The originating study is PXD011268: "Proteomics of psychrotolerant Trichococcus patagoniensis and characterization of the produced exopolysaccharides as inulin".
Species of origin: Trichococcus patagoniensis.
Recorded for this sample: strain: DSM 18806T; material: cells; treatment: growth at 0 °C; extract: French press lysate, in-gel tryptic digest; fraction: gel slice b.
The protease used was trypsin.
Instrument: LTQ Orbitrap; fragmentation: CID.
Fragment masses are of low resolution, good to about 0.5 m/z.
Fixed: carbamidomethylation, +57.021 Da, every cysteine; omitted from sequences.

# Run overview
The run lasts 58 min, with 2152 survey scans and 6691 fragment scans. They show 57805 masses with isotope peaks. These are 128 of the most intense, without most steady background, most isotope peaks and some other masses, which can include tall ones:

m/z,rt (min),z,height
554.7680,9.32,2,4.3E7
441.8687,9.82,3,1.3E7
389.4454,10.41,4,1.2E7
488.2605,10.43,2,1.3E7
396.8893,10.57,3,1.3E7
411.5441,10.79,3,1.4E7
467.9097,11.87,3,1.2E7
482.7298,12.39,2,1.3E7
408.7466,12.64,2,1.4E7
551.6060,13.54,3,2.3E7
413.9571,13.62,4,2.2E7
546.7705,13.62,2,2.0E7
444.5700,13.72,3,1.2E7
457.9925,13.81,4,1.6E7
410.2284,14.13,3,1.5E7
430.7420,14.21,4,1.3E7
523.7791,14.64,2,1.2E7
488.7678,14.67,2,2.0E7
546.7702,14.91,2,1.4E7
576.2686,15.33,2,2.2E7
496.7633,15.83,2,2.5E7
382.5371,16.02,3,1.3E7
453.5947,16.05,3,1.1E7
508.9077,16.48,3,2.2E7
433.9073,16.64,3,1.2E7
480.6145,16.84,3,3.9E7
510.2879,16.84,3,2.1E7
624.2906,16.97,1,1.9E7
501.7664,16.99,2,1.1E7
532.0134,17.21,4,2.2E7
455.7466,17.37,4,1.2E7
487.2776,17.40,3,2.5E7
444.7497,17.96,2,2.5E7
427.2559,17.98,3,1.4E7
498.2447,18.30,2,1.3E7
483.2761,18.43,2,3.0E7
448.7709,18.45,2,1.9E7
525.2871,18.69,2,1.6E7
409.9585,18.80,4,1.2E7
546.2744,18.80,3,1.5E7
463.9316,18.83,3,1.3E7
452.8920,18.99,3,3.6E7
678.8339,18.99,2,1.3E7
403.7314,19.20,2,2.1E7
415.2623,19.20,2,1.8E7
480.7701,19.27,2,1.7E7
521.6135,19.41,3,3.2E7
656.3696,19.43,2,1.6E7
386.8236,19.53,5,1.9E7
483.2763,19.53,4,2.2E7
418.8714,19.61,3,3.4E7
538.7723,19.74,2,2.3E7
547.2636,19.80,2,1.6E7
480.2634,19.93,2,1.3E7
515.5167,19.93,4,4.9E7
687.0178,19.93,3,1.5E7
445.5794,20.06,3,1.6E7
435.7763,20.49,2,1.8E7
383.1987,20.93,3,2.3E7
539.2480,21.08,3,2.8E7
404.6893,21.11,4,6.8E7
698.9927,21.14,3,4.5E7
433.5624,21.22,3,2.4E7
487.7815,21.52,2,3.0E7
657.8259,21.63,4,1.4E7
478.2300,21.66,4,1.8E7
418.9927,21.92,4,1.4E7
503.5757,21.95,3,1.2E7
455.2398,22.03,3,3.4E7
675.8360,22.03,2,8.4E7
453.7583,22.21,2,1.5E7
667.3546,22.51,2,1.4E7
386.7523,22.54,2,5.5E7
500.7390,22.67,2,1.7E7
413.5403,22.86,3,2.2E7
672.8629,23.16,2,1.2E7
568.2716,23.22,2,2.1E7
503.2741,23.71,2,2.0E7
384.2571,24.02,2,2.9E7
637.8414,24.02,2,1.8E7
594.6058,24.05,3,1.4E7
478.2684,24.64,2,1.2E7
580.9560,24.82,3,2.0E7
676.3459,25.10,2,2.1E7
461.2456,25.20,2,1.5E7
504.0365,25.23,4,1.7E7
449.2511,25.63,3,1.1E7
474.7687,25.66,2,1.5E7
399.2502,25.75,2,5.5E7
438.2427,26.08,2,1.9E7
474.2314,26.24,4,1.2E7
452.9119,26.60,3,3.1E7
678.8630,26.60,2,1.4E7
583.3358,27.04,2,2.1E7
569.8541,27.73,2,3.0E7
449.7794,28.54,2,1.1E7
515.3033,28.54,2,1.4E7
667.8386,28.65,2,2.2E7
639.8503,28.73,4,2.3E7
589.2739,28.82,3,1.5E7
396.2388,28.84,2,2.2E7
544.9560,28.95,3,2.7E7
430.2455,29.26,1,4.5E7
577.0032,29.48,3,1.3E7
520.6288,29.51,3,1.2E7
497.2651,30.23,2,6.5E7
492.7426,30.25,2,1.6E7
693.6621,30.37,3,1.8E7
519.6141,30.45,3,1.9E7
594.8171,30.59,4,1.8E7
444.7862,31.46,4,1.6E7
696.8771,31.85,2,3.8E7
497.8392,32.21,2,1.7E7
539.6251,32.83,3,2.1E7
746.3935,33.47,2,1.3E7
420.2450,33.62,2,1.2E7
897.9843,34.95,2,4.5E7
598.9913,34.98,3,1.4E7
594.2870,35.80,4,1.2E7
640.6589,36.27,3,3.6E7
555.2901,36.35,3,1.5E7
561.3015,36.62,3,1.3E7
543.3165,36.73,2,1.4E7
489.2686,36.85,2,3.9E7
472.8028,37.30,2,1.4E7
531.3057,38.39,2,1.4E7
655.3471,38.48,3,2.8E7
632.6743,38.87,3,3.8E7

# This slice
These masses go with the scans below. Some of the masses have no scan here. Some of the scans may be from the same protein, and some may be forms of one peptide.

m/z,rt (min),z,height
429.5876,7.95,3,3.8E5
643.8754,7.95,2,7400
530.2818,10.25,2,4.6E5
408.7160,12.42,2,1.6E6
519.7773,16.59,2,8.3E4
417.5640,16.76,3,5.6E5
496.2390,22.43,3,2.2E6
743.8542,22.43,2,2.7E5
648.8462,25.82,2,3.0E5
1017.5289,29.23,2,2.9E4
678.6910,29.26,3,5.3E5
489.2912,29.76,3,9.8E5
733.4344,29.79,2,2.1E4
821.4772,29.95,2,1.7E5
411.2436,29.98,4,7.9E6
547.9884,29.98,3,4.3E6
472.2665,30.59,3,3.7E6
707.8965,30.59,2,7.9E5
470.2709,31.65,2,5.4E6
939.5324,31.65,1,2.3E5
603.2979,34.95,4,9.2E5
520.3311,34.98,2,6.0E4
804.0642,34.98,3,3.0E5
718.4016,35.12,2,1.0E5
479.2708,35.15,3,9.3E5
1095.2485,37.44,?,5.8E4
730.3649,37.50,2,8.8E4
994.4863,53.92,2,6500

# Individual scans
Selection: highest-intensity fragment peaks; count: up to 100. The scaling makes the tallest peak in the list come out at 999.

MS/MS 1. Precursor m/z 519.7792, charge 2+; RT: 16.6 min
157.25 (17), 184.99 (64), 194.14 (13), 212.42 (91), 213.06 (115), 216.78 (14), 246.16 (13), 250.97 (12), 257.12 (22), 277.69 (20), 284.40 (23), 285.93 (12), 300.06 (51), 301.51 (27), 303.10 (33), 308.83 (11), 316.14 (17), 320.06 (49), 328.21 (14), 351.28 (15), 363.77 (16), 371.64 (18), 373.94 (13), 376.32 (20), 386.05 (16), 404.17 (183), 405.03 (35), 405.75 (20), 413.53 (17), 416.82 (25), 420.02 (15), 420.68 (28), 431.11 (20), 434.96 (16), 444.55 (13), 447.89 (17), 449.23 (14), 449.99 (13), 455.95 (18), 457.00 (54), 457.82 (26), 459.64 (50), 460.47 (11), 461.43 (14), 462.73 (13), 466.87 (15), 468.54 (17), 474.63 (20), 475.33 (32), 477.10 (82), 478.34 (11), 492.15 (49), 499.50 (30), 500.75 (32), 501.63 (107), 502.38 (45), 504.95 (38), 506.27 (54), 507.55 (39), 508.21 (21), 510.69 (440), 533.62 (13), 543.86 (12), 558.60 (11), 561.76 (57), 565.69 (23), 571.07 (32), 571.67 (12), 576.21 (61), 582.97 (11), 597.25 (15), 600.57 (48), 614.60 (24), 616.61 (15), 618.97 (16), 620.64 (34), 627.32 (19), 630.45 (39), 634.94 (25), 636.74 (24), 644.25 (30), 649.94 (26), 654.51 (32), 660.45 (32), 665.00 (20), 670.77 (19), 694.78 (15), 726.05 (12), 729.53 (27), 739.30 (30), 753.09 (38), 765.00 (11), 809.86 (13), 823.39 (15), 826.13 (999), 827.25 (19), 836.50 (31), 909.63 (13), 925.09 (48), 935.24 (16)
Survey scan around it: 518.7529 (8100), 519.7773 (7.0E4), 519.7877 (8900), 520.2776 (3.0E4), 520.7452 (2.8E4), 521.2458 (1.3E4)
Ion assignments: y5 = 477.10; y6 = 576.21; y7 = 739.30; y8 = 826.13; b2 = 213.06; b3 = 300.06; a2 = 184.99; precursor-H2O^2 = 510.69; y8 isotope = 827.25
Best candidate: IVSYVGGTDK
Reliability: 95%
Alternatives: none
Protein: DEAD-box ATP-dependent RNA helicase CshB (cshB, A0A2T5ILC8)

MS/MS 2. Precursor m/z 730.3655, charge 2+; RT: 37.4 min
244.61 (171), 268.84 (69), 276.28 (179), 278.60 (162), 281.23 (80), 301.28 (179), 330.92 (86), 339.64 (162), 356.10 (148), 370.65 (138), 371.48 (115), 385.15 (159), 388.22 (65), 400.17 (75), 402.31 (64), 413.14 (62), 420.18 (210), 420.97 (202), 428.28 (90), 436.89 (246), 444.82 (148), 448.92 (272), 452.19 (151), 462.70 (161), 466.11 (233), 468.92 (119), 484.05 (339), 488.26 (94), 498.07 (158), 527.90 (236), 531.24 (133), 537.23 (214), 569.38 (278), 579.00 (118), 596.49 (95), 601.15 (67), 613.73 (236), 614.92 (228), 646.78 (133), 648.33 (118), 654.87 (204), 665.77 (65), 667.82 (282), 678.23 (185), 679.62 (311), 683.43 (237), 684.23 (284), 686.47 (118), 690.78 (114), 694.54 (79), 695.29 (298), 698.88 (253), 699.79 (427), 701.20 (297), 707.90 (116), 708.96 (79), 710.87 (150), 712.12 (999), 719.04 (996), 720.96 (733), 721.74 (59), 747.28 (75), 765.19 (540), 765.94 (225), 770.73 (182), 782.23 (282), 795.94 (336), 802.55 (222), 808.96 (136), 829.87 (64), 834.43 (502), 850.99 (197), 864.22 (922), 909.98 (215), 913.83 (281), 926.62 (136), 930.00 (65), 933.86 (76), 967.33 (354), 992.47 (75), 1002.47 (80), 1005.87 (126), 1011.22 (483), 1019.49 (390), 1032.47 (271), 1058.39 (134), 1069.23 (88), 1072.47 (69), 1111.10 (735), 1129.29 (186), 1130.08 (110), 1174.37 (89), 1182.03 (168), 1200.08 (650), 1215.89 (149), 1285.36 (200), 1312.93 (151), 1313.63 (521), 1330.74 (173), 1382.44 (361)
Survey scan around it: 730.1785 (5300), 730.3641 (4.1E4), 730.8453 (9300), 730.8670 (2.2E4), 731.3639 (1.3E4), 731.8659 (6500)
Ion assignments: y3 = 330.92; y4 = 402.31; y5 = 531.24; y6 = 678.23; y6^2 = 339.64; y7 = 765.19; y8 = 864.22; y9 = 1011.22; y10 = 1174.37; b4 = 448.92; b6 = 695.29; b7 = 782.23; b9 = 1058.39; b10 = 1129.29; b12 = 1313.63; y4-NH3 = 385.15; y7-H2O = 747.28; b3-NH3 = 268.84; precursor-H2O^2 = 720.96
Best candidate: GLDYFVSM(ox)EAALK
Reliability: 99%
Alternatives: none
Protein: Glutamine--fructose-6-phosphate aminotransferase [isomerizing] (glmS, A0A2T5INW7)

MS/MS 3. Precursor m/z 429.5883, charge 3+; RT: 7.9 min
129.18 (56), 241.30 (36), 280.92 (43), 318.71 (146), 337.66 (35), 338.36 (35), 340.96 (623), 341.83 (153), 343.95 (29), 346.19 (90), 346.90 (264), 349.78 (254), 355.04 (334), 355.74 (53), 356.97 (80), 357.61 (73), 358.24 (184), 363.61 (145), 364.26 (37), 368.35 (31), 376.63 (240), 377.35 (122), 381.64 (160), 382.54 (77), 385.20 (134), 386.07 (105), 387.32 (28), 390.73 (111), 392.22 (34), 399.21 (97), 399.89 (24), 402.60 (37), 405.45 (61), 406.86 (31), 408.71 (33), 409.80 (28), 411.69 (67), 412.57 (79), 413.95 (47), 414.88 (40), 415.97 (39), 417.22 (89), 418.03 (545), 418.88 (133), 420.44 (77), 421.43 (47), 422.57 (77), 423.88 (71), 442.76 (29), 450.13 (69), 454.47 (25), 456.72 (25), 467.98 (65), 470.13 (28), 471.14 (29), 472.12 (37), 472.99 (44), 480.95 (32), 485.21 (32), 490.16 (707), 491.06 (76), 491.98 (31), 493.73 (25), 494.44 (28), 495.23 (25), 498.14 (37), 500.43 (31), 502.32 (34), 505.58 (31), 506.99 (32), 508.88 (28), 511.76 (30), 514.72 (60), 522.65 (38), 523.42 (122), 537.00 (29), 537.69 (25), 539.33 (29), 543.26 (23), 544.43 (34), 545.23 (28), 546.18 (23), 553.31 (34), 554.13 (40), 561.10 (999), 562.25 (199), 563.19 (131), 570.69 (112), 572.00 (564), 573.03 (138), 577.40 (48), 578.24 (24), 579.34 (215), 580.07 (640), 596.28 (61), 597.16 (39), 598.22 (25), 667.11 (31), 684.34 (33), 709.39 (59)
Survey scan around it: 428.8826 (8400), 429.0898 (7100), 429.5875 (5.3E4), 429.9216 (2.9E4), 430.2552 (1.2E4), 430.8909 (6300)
Ion assignments: y4 = 490.16; y5 = 561.10; y9^2 = 523.42; y10^2 = 580.07; b6^2 = 363.61; b7^2 = 399.21; y3-H2O = 385.20; b10^2 or y10-H2O^2 = 570.69; y4 isotope = 491.06; y5 isotope = 562.25
Best candidate: KLKENIASQQK
Reliability: 99%
Alternatives: none
Protein: DEAD-box ATP-dependent RNA helicase CshB (cshB, A0A2T5ILC8)

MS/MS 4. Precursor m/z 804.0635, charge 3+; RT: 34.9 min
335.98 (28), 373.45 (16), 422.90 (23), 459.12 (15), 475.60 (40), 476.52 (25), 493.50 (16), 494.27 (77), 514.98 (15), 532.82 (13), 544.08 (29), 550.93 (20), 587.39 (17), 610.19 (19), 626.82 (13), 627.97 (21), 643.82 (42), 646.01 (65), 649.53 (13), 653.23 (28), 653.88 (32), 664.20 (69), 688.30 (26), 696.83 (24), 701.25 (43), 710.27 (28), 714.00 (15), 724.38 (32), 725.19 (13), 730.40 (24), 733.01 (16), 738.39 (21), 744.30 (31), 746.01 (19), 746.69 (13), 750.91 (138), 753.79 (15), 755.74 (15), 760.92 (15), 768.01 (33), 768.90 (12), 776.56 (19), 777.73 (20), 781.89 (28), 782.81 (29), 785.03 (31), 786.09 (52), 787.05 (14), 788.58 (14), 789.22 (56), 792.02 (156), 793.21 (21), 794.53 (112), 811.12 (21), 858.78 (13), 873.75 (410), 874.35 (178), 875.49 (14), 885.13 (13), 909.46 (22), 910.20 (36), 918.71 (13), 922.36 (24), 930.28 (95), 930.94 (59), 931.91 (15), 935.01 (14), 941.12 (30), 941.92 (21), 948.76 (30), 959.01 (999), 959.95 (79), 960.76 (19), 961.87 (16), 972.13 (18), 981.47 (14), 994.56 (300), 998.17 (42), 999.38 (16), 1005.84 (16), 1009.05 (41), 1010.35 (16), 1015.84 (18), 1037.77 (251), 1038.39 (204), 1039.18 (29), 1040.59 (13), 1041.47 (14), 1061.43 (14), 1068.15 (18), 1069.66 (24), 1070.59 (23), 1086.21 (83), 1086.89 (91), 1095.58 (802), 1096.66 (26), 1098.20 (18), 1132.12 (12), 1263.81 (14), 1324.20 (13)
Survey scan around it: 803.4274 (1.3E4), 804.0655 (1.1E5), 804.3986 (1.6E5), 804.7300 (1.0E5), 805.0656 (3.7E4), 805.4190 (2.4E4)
Ion assignments: y11^2 = 643.82; y12^2 = 701.25; y13^2 = 750.91; y15^2 = 873.75; y17^2 = 959.01; y18^2 = 994.56; y19^2 = 1037.77; y20^2 = 1095.58; b3 = 335.98; b5 = 494.27; b7 = 664.20; b18^2 or y16^2 = 930.28
Best candidate: GYDSAGIFVVDAENQGHVFKEK
Reliability: 99%
Alternatives: none
Protein: Glutamine--fructose-6-phosphate aminotransferase [isomerizing] (glmS, A0A2T5INW7)

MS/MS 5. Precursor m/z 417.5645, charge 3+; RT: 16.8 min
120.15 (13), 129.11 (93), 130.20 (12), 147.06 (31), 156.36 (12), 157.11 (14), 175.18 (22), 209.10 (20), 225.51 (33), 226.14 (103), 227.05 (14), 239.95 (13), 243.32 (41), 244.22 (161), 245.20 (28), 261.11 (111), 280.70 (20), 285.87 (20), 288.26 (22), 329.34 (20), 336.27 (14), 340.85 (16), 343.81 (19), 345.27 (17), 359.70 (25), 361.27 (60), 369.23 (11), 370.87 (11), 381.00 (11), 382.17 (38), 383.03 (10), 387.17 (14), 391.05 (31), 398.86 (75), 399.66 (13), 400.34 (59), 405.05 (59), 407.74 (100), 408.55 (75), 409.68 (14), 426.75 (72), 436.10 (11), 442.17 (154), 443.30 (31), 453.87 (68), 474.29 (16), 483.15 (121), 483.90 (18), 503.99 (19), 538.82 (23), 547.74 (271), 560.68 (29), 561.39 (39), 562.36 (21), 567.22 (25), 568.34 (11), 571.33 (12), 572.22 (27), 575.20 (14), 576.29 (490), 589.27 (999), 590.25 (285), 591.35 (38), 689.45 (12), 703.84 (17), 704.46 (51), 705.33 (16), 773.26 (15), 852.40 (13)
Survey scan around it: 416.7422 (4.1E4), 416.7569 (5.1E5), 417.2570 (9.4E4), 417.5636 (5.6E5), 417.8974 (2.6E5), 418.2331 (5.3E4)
Ion assignments: y1 = 175.18; y7^2 = 426.75; y8^2 = 483.15; y9^2 = 547.74; y10^2 = 576.29; a2 = 129.11
Best candidate: VGEIYEGTVKR
Reliability: 99%
Alternatives: none
Protein: Polyribonucleotide nucleotidyltransferase (pnp, A0A2T5IRH4)

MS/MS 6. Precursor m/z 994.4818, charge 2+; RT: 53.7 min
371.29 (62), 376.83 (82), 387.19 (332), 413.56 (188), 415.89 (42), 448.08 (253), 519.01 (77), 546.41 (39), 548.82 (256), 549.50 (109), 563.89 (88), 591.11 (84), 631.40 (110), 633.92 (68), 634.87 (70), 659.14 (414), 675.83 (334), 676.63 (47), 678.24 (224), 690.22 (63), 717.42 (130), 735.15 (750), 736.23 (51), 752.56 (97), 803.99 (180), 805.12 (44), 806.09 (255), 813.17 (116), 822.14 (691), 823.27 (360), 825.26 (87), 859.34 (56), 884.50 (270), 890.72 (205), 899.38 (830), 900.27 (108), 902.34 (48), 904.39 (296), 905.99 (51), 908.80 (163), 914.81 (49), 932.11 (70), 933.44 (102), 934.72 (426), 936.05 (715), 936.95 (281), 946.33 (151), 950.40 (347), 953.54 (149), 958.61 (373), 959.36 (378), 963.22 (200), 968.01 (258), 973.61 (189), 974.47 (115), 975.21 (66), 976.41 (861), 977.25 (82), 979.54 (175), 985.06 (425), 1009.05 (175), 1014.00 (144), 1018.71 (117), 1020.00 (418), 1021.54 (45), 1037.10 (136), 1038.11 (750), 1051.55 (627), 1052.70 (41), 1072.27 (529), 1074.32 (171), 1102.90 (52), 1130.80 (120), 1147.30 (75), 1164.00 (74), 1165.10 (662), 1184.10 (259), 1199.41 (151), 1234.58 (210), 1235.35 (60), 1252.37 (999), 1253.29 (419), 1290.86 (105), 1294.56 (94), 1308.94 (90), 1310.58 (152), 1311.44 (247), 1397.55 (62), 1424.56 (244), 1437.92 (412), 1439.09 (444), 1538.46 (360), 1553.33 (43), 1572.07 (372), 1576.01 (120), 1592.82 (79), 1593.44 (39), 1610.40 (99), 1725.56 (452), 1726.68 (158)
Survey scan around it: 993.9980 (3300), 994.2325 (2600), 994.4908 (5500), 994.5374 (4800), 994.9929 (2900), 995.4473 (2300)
Ion assignments: y3 = 376.83; y4 = 448.08; y6 = 678.24; y7 = 735.15; y8 = 822.14; y9 = 950.40; y10 = 1051.55; y12 = 1311.44; y13 = 1424.56; b4 = 415.89; b11 = 1252.37; b16 = 1725.56; y9-H2O = 932.11; b6-NH3 = 659.14; b7-NH3 = 806.09; b11-H2O = 1234.58; b15-H2O = 1592.82; b15-NH3 = 1593.44; precursor-H2O^2 = 985.06; y7 isotope = 736.23; y10 isotope = 1052.70; b11 isotope = 1253.29; b16 isotope = 1726.68
Best candidate: GNPFFIFLTQSGETADSR isolated at M+1
Reliability: 90%
Alternatives: none
Protein: Glutamine--fructose-6-phosphate aminotransferase [isomerizing] (glmS, A0A2T5INW7)

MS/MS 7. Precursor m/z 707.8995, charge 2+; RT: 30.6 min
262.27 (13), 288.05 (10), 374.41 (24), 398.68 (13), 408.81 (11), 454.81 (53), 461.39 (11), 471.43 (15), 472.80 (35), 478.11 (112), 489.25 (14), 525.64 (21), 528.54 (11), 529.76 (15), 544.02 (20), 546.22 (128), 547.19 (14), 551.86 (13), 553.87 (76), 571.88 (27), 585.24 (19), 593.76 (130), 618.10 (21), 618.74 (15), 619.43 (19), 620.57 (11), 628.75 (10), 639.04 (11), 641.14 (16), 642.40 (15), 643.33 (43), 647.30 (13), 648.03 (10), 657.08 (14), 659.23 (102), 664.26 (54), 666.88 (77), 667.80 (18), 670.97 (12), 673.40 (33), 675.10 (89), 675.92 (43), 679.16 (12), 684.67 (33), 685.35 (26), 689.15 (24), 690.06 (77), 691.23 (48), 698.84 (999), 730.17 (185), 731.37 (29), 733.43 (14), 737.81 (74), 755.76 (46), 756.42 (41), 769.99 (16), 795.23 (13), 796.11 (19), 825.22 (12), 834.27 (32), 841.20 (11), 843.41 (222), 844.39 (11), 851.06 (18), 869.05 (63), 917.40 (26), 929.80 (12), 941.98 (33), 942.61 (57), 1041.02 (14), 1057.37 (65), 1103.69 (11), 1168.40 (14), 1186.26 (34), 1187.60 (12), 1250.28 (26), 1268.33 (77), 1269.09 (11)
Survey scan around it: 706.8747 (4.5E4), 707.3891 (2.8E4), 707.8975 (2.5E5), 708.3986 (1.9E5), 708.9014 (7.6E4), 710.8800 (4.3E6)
Ion assignments: y5 = 546.22; y6 = 659.23; y7 = 730.17; y8 = 843.41; y10 = 1057.37; y11 = 1186.26; y11^2 = 593.76; y12^2 = 643.33; b4 = 472.80; b5 = 571.88; b8 = 869.05; b4-H2O = 454.81; b5-H2O = 553.87; precursor-H2O^2 = 698.84; y5 isotope = 547.19; y7 isotope = 731.37; y8 isotope = 844.39
Best candidate: EVEDVLAIGDKVK
Reliability: 99%
Alternatives: none
Protein: Polyribonucleotide nucleotidyltransferase (pnp, A0A2T5IRH4)

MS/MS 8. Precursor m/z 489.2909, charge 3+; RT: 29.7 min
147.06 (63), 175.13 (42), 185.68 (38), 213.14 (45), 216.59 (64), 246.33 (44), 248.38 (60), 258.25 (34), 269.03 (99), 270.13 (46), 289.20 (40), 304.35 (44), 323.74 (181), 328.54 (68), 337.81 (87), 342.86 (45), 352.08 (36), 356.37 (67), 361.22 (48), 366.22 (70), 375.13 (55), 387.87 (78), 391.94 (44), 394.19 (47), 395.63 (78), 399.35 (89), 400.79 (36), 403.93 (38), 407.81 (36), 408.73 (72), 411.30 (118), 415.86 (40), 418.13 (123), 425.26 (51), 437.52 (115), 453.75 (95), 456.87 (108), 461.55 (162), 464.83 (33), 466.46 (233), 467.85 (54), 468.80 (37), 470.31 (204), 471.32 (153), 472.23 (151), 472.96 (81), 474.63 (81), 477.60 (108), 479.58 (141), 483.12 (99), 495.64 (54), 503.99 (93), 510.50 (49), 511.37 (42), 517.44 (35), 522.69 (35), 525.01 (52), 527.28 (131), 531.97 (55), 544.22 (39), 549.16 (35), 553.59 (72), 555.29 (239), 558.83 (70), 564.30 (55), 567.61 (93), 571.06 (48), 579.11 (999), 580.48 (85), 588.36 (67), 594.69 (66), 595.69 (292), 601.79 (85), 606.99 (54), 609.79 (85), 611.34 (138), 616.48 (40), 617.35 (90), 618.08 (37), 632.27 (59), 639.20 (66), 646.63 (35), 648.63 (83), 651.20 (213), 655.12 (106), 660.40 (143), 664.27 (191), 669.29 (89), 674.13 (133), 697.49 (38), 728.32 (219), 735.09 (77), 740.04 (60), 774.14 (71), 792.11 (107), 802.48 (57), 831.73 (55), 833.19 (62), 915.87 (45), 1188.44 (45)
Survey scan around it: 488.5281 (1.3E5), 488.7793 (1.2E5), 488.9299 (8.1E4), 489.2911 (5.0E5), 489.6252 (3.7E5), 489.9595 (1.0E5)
Ion assignments: y1 = 147.06; y3 = 361.22; y4 = 418.13; y6 = 664.27; y9^2 = 470.31; y12^2 = 655.12; y12^3 = 437.52; b4 = 527.28; b5 = 674.13; b5^2 = 337.81; b6^2 = 366.22; b7 = 802.48; b11^2 = 609.79; b12^2 = 660.40; y6-H2O^2 = 323.74
Best candidate: RIEKFGAFVGITK
Reliability: 99%
Alternatives: none
Protein: Polyribonucleotide nucleotidyltransferase (pnp, A0A2T5IRH4)

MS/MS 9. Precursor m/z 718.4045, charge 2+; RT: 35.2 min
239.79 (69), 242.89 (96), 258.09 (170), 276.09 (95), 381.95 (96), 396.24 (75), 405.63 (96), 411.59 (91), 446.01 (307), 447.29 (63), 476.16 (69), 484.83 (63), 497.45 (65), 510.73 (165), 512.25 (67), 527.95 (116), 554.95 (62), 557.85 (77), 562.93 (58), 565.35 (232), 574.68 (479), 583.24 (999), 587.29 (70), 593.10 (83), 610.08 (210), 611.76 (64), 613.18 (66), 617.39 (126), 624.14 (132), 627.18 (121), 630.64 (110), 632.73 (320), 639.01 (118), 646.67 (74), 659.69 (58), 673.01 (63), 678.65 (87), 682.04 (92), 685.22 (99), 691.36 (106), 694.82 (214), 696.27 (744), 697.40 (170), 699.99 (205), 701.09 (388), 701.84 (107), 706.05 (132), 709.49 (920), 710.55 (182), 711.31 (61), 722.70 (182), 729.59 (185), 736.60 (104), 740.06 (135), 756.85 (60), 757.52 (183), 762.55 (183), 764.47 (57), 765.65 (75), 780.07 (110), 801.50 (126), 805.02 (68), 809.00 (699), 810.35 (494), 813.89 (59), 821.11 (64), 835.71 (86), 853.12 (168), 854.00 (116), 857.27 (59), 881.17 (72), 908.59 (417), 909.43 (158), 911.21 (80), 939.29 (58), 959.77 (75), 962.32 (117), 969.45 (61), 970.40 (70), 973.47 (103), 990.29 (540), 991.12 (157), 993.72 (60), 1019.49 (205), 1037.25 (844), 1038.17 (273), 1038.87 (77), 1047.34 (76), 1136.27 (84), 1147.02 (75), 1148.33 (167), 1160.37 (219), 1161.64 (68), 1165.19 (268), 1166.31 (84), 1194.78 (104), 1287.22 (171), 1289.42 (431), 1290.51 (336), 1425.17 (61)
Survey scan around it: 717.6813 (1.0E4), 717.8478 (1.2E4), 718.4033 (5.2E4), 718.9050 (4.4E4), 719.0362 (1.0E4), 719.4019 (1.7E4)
Ion assignments: y2 = 276.09; y4 = 446.01; y6 = 696.27; y7 = 809.00; y8 = 908.59; y9 = 1037.25; y10 = 1165.19; y11^2 = 632.73; b5 = 527.95; b6 = 627.18; b7 = 740.06; b8 = 853.12; b9 = 990.29; b10 = 1047.34; b11 = 1160.37; b12 = 1289.42; y10-NH3 = 1148.33; b4-NH3 = 381.95; b6-NH3 = 610.08; a3 = 242.89; y5 or y10^2 = 583.24; precursor-H2O^2 = 709.49; y6 isotope = 697.40; b8 isotope = 854.00; y8 isotope = 909.43; b9 isotope = 991.12; y9 isotope = 1038.17; y10 isotope = 1166.31; b12 isotope = 1290.51
Best candidate: GNVQEVLLHGLEK
Reliability: 99%
Alternatives: none
Protein: Glutamine--fructose-6-phosphate aminotransferase [isomerizing] (glmS, A0A2T5INW7)

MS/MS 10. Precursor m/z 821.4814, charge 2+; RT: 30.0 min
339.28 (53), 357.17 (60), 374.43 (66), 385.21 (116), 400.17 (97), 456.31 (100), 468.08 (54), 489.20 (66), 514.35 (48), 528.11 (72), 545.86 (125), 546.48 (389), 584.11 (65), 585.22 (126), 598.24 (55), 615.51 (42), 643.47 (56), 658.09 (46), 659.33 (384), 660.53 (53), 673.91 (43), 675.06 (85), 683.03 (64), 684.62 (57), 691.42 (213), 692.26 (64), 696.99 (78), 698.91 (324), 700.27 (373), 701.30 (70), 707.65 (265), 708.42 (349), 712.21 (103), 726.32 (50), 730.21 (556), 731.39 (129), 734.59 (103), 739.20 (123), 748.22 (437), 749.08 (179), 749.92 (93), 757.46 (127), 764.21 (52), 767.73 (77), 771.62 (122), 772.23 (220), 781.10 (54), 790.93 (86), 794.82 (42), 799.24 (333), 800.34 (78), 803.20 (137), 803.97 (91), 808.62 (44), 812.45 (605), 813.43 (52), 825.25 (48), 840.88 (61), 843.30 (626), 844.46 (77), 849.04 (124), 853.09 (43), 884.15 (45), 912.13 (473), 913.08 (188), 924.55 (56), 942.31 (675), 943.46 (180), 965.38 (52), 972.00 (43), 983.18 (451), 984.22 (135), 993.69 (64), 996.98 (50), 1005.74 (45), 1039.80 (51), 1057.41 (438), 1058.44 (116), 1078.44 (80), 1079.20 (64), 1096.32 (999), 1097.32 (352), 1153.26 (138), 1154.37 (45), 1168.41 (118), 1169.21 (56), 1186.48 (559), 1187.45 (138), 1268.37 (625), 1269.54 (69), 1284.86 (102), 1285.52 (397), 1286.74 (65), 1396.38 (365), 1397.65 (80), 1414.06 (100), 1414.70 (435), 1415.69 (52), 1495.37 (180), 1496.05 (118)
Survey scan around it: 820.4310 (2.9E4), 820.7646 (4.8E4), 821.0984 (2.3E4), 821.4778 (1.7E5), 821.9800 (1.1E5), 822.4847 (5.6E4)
Against scan 7, this peptide measures about 227.16 Da heavier. Shared peaks include scan 7's y6, y7, y8, y10 and y11. Shifted by that mass, divided by the ion's charge: that scan's b4 to 700.27 (b6 here), b5 to 799.24 (b7 here), b8 to 1096.32 (b10 here), y11^2 to 707.65 (y13^2 here).
Ion assignments: y4 = 489.20; y6 = 659.33; y7 = 730.21; y8 = 843.30; y9 = 942.31; y10 = 1057.41; y11 = 1186.48; y12 = 1285.52; y13 = 1414.70; y13^2 = 707.65; y14^2 = 771.62; b4 = 456.31; b5 = 585.22; b6 = 700.27; b7 = 799.24; b7^2 = 400.17; b8 = 912.13; b9 = 983.18; b10 = 1096.32; b11 = 1153.26; b12 = 1268.37; b13 = 1396.38; b14^2 = 748.22; y5-H2O = 528.11; y7-H2O = 712.21; y8-H2O = 825.25; y11-H2O = 1168.41; b6-NH3 = 683.03; b7-H2O = 781.10; b9-H2O = 965.38; b10-H2O = 1078.44; b13^2 or y13-H2O^2 = 698.91; precursor-H2O^2 = 812.45; b6 isotope = 701.30; y7 isotope = 731.39; b7 isotope = 800.34; y8 isotope = 844.46; b8 isotope = 913.08; y9 isotope = 943.46; b9 isotope = 984.22; y10 isotope = 1058.44; b10 isotope = 1097.32; b11 isotope = 1154.37; y11-H2O isotope = 1169.21; y11 isotope = 1187.45; b12 isotope = 1269.54; y13 isotope = 1415.69
Best candidate: VKEVEDVLAIGDKVK
Reliability: 99%
Alternatives: none
Protein: Polyribonucleotide nucleotidyltransferase (pnp, A0A2T5IRH4)

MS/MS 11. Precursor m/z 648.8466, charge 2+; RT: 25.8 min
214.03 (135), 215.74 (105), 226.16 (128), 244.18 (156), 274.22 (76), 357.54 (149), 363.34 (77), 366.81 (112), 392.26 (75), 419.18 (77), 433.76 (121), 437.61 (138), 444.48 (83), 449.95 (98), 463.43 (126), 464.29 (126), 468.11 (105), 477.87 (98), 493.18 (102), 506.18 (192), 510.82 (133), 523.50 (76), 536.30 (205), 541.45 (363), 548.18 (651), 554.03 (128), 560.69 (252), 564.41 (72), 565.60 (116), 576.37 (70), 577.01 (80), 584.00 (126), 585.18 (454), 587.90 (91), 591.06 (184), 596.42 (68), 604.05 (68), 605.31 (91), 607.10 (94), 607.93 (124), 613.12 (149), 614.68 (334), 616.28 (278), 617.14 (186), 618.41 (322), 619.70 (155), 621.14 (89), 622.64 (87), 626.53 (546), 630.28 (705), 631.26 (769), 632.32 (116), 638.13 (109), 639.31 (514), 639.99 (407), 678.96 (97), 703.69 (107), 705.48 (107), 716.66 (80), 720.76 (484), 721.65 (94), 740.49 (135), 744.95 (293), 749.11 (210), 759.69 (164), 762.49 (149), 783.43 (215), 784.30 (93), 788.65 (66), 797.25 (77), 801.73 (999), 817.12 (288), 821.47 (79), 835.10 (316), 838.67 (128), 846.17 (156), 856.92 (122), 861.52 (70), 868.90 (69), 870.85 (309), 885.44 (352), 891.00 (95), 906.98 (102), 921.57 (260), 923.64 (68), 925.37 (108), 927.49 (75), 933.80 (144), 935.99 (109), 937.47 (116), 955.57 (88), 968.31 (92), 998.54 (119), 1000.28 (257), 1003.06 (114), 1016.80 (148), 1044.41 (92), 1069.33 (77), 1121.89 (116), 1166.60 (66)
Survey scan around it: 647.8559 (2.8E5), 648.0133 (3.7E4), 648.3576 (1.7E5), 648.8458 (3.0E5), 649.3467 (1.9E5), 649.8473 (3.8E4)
Ion assignments: y5 = 548.18; y7 = 762.49; y10^2 = 541.45; b3 = 363.34; b9 = 937.47; precursor-H2O^2 = 639.99
Best candidate: NTFATTLSTNVK
Reliability: 85%
Alternatives: none
Protein: Oligopeptidase F (C8U37_10175, A0A2T5IR12)

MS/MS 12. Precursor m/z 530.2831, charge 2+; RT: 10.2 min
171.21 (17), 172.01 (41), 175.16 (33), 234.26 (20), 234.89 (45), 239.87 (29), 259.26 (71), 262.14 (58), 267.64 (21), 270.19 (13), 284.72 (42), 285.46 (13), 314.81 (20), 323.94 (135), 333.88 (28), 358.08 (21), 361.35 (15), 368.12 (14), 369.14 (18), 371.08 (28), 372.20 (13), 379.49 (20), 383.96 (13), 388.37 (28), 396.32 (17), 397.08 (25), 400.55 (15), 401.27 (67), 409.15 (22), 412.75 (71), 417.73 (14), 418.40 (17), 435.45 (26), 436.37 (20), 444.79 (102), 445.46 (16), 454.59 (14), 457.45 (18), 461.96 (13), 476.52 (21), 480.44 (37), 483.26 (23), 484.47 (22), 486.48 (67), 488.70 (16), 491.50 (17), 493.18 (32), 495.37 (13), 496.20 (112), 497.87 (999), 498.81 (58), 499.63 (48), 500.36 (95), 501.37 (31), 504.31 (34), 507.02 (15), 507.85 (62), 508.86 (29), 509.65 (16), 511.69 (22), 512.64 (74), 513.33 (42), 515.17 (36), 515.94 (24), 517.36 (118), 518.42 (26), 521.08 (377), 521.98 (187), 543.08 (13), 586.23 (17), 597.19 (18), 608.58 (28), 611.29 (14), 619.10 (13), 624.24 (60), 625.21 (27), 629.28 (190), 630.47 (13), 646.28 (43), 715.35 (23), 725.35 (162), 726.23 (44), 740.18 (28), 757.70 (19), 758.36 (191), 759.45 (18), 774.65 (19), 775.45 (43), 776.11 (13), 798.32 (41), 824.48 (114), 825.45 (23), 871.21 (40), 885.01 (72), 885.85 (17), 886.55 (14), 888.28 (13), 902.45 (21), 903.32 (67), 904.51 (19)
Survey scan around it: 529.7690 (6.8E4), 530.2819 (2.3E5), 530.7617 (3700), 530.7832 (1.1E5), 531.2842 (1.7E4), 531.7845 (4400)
Ion assignments: y1 = 175.16; y2 = 262.14; y4 = 517.36; y5 = 646.28; y5^2 = 323.94; y6 = 775.45; y7^2 = 444.79; b2 = 172.01; b7 = 798.32; y3-NH3 = 401.27; y4-NH3 = 500.36; y5-NH3 = 629.28; y6-NH3 = 758.36; b4-NH3 = 397.08; b6-H2O = 624.24; precursor-H2O^2 = 521.08; y4-NH3 isotope = 501.37; y4 isotope = 518.42; y5-NH3 isotope = 630.47; y6-NH3 isotope = 759.45
Best candidate: GNIEEVRSR
Reliability: 99%
Alternatives: none
Protein: Glutamine--fructose-6-phosphate aminotransferase [isomerizing] (glmS, A0A2T5INW7)

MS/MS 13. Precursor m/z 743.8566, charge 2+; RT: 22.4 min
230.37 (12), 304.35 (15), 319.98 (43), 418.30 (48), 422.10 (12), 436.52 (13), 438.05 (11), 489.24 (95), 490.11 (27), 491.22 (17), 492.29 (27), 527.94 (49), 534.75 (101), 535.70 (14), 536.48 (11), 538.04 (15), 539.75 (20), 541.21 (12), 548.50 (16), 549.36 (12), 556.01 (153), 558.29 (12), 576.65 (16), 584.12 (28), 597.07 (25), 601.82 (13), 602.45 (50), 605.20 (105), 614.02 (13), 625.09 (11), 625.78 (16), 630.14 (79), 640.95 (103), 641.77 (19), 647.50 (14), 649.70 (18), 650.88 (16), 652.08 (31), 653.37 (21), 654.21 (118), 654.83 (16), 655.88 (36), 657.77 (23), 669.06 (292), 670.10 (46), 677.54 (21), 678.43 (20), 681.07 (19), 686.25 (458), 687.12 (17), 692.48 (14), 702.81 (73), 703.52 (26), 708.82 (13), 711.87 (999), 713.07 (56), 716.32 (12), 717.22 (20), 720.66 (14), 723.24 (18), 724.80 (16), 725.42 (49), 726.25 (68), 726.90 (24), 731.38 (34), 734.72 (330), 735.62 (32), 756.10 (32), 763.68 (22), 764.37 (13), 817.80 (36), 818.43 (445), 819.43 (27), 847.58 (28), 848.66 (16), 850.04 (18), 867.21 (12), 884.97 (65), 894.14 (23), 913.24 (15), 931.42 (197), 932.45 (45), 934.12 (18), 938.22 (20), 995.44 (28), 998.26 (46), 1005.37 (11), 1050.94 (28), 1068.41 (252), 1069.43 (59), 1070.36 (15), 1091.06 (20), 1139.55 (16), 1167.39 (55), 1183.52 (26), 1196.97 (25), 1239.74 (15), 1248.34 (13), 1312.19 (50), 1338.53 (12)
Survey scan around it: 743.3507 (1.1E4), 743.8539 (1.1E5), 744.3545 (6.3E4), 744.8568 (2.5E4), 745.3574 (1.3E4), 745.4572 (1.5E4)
Ion assignments: y3 = 418.30; y4 = 489.24; y6 = 731.38; y7 = 818.43; y8 = 931.42; y9 = 1068.41; y9^2 = 534.75; y10 = 1167.39; y11^2 = 657.77; y12^2 = 686.25; b3 = 319.98; b5 = 556.01; b6 = 669.06; b7 = 756.10; b9 = 998.26; b11 = 1183.52; precursor-H2O^2 = 734.72; y4 isotope = 490.11; b6 isotope = 670.10; y7 isotope = 819.43; y8 isotope = 932.45
Best candidate: DGM(ox)VHISELANER
Reliability: 99%
Alternatives: none
Protein: Polyribonucleotide nucleotidyltransferase (pnp, A0A2T5IRH4)

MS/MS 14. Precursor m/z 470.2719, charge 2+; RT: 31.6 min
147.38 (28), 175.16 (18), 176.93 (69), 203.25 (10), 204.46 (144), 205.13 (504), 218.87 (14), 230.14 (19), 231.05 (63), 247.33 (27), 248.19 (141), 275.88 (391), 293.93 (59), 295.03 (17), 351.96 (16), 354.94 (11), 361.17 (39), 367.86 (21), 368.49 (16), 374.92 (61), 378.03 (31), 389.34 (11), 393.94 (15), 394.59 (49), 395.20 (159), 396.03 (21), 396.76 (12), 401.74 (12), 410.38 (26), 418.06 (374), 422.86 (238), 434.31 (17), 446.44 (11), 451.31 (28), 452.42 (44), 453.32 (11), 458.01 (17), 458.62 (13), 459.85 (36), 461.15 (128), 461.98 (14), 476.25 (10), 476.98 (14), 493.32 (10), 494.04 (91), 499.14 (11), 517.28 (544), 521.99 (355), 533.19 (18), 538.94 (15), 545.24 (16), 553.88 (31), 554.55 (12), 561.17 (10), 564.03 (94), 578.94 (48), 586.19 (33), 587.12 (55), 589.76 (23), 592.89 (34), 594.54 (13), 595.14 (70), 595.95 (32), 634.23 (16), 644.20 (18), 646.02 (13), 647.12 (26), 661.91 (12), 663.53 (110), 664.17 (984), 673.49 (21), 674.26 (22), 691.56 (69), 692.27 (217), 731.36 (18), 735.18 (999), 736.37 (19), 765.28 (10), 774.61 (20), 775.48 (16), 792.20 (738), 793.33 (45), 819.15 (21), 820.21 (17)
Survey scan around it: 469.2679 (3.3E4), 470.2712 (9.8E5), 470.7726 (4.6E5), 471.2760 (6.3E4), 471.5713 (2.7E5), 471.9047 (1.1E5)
Compared with scan 8, this peptide measures about 526.32 Da lighter. Shared peaks include that scan's y3, y4 and y6. Moved by the same mass: scan 8's b7 to 275.88 (b3 here).
Ion assignments: y2 = 248.19; y3 = 361.17; y4 = 418.06; y5 = 517.28; y6 = 664.17; y7 = 735.18; y8 = 792.20; b2 = 205.13; b3 = 275.88; b4 = 422.86; b5 = 521.99; b6 = 578.94; b7 = 692.27; y6-NH3 = 647.12; b7-H2O = 674.26; a2 = 176.93; a5 = 494.04; precursor-H2O^2 = 461.15; y7 isotope = 736.37
Best candidate: FGAFVGITK
Reliability: 99%
Alternatives: none
Protein: Polyribonucleotide nucleotidyltransferase (pnp, A0A2T5IRH4)

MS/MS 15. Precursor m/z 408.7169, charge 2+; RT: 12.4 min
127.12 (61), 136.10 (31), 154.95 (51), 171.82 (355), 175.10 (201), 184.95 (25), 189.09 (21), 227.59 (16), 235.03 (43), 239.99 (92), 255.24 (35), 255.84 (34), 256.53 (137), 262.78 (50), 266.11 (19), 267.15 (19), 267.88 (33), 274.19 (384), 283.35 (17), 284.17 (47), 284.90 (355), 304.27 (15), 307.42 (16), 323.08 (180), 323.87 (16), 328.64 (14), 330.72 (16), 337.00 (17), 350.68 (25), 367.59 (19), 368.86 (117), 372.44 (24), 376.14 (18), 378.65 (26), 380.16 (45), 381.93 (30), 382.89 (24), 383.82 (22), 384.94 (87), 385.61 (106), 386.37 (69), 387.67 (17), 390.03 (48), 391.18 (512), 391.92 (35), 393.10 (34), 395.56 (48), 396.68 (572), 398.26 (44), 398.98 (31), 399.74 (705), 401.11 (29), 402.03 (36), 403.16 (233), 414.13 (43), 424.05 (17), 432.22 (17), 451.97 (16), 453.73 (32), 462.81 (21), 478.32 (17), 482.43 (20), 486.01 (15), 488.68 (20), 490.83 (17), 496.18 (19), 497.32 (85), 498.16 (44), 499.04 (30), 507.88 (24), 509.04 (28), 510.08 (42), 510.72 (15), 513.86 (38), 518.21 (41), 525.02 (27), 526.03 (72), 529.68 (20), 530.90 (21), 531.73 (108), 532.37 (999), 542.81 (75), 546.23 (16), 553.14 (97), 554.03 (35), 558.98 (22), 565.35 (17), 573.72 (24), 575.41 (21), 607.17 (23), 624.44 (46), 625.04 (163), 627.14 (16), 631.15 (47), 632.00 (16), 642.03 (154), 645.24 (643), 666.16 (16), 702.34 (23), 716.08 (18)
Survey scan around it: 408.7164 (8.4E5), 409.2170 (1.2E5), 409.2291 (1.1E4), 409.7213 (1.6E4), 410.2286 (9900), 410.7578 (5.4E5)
Against scan 12, the neutral mass is about 243.13 Da lighter. Shared peaks include scan 12's b2 and y1. Moved by the same mass, divided by the ion's charge: that scan's y4 to 274.19 (y2 here), y5 to 403.16 (y3 here), y6 to 532.37 (y4 here), y7^2 to 323.08 (y5^2 here).
Ion assignments: y1 = 175.10; y2 = 274.19; y3 = 403.16; y4 = 532.37; y5 = 645.24; y5^2 = 323.08; b2 = 171.82; b3 = 284.90; b4 = 414.13; b6 = 642.03; b2-NH3 = 154.95; b5-H2O = 525.02; b6-NH3 = 625.04; precursor-H2O^2 = 399.74
Best candidate: GNIEEVR
Reliability: 99%
Alternatives: none
Protein: Glutamine--fructose-6-phosphate aminotransferase [isomerizing] (glmS, A0A2T5INW7)

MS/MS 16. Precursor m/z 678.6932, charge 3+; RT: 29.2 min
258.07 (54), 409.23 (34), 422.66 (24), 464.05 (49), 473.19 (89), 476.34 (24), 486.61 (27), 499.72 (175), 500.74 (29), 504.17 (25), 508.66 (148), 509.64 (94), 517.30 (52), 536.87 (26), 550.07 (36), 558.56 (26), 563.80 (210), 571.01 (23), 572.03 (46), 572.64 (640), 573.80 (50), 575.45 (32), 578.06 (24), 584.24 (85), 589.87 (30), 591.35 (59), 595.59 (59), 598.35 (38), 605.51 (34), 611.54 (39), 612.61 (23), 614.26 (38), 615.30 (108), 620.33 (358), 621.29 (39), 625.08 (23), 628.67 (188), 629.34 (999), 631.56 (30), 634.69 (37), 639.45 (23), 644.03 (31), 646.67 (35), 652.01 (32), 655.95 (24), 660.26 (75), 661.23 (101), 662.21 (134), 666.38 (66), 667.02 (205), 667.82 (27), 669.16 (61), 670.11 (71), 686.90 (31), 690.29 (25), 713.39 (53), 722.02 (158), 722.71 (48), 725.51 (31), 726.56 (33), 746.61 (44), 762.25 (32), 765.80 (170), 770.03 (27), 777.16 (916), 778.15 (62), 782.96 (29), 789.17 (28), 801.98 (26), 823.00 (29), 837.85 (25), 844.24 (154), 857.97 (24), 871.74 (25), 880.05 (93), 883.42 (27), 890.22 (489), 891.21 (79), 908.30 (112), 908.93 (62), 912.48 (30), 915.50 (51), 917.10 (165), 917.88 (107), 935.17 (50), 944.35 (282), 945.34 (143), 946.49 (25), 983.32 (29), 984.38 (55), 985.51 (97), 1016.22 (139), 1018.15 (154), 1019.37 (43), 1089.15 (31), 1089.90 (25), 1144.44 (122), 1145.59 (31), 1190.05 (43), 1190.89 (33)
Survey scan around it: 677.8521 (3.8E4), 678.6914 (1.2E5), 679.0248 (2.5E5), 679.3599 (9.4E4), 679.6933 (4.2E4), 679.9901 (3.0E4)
Ion assignments: y4 = 504.17; y6 = 662.21; y7 = 777.16; y8 = 890.22; y11^2 = 595.59; y16^2 = 917.10; b5 = 584.24; b7 = 844.24; b8^2 = 473.19; b9 = 1016.22; b9^2 = 508.66; b10 = 1144.44; b10^2 = 572.64; b11^2 = 629.34; b13^2 = 722.02; b14^2 = 765.80; b16^2 = 880.05; b17^2 = 944.35; y16-H2O^2 = 908.30; b9-H2O^2 = 499.72; b10-H2O^2 = 563.80; b11-H2O^2 = 620.33; y7 isotope = 778.15; y8 isotope = 891.21; b10 isotope = 1145.59
Best candidate: TVIRNPYTAQIDASDLEK
Reliability: 99%
Alternatives: none
Protein: Glutamine--fructose-6-phosphate aminotransferase [isomerizing] (glmS, A0A2T5INW7)

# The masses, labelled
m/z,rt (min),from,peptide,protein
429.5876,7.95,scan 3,KLKENIASQQK,cshB
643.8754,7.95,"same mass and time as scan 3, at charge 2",KLKENIASQQK,cshB
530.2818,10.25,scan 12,GNIEEVRSR,glmS
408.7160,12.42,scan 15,GNIEEVR,glmS
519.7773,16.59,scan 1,IVSYVGGTDK,cshB
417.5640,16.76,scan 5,VGEIYEGTVKR,pnp
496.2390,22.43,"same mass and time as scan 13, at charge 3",DGM(ox)VHISELANER,pnp
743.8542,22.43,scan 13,DGM(ox)VHISELANER,pnp
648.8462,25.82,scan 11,NTFATTLSTNVK,Oligopeptidase F (A0A2T5IR12)
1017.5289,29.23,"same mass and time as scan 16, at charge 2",TVIRNPYTAQIDASDLEK,glmS
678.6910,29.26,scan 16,TVIRNPYTAQIDASDLEK,glmS
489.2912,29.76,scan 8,RIEKFGAFVGITK,pnp
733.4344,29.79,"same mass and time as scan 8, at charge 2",RIEKFGAFVGITK,pnp
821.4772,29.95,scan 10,VKEVEDVLAIGDKVK,pnp
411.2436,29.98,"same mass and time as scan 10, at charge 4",VKEVEDVLAIGDKVK,pnp
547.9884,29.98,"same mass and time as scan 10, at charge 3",VKEVEDVLAIGDKVK,pnp
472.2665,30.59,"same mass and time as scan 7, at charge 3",EVEDVLAIGDKVK,pnp
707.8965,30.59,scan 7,EVEDVLAIGDKVK,pnp
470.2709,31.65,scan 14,FGAFVGITK,pnp
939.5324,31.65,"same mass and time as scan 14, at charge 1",FGAFVGITK,pnp
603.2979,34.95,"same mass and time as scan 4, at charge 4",GYDSAGIFVVDAENQGHVFKEK,glmS
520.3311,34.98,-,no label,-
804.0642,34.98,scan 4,GYDSAGIFVVDAENQGHVFKEK,glmS
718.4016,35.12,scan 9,GNVQEVLLHGLEK,glmS
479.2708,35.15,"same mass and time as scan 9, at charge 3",GNVQEVLLHGLEK,glmS
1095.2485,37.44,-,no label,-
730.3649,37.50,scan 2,GLDYFVSM(ox)EAALK,glmS
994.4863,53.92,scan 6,GNPFFIFLTQSGETADSR isolated at M+1,glmS

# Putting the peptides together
- Scans 1 and 3: 2 peptides of DEAD-box ATP-dependent RNA helicase CshB (cshB, A0A2T5ILC8). These scans cover residues 102-111 and 416-426 of its 438 residues.
- Scans 2, 4, 6, 9, 12, 15 and 16: 7 peptides of Glutamine--fructose-6-phosphate aminotransferase [isomerizing] (glmS, A0A2T5INW7). These scans cover residues 11-23, 28-49, 230-247, 339-356, 471-483 and 529-537 of its 602 residues.
- Scans 5, 7, 8, 10, 13 and 14: 6 peptides of Polyribonucleotide nucleotidyltransferase (pnp, A0A2T5IRH4). These scans cover residues 625-647 and 650-677 of its 702 residues.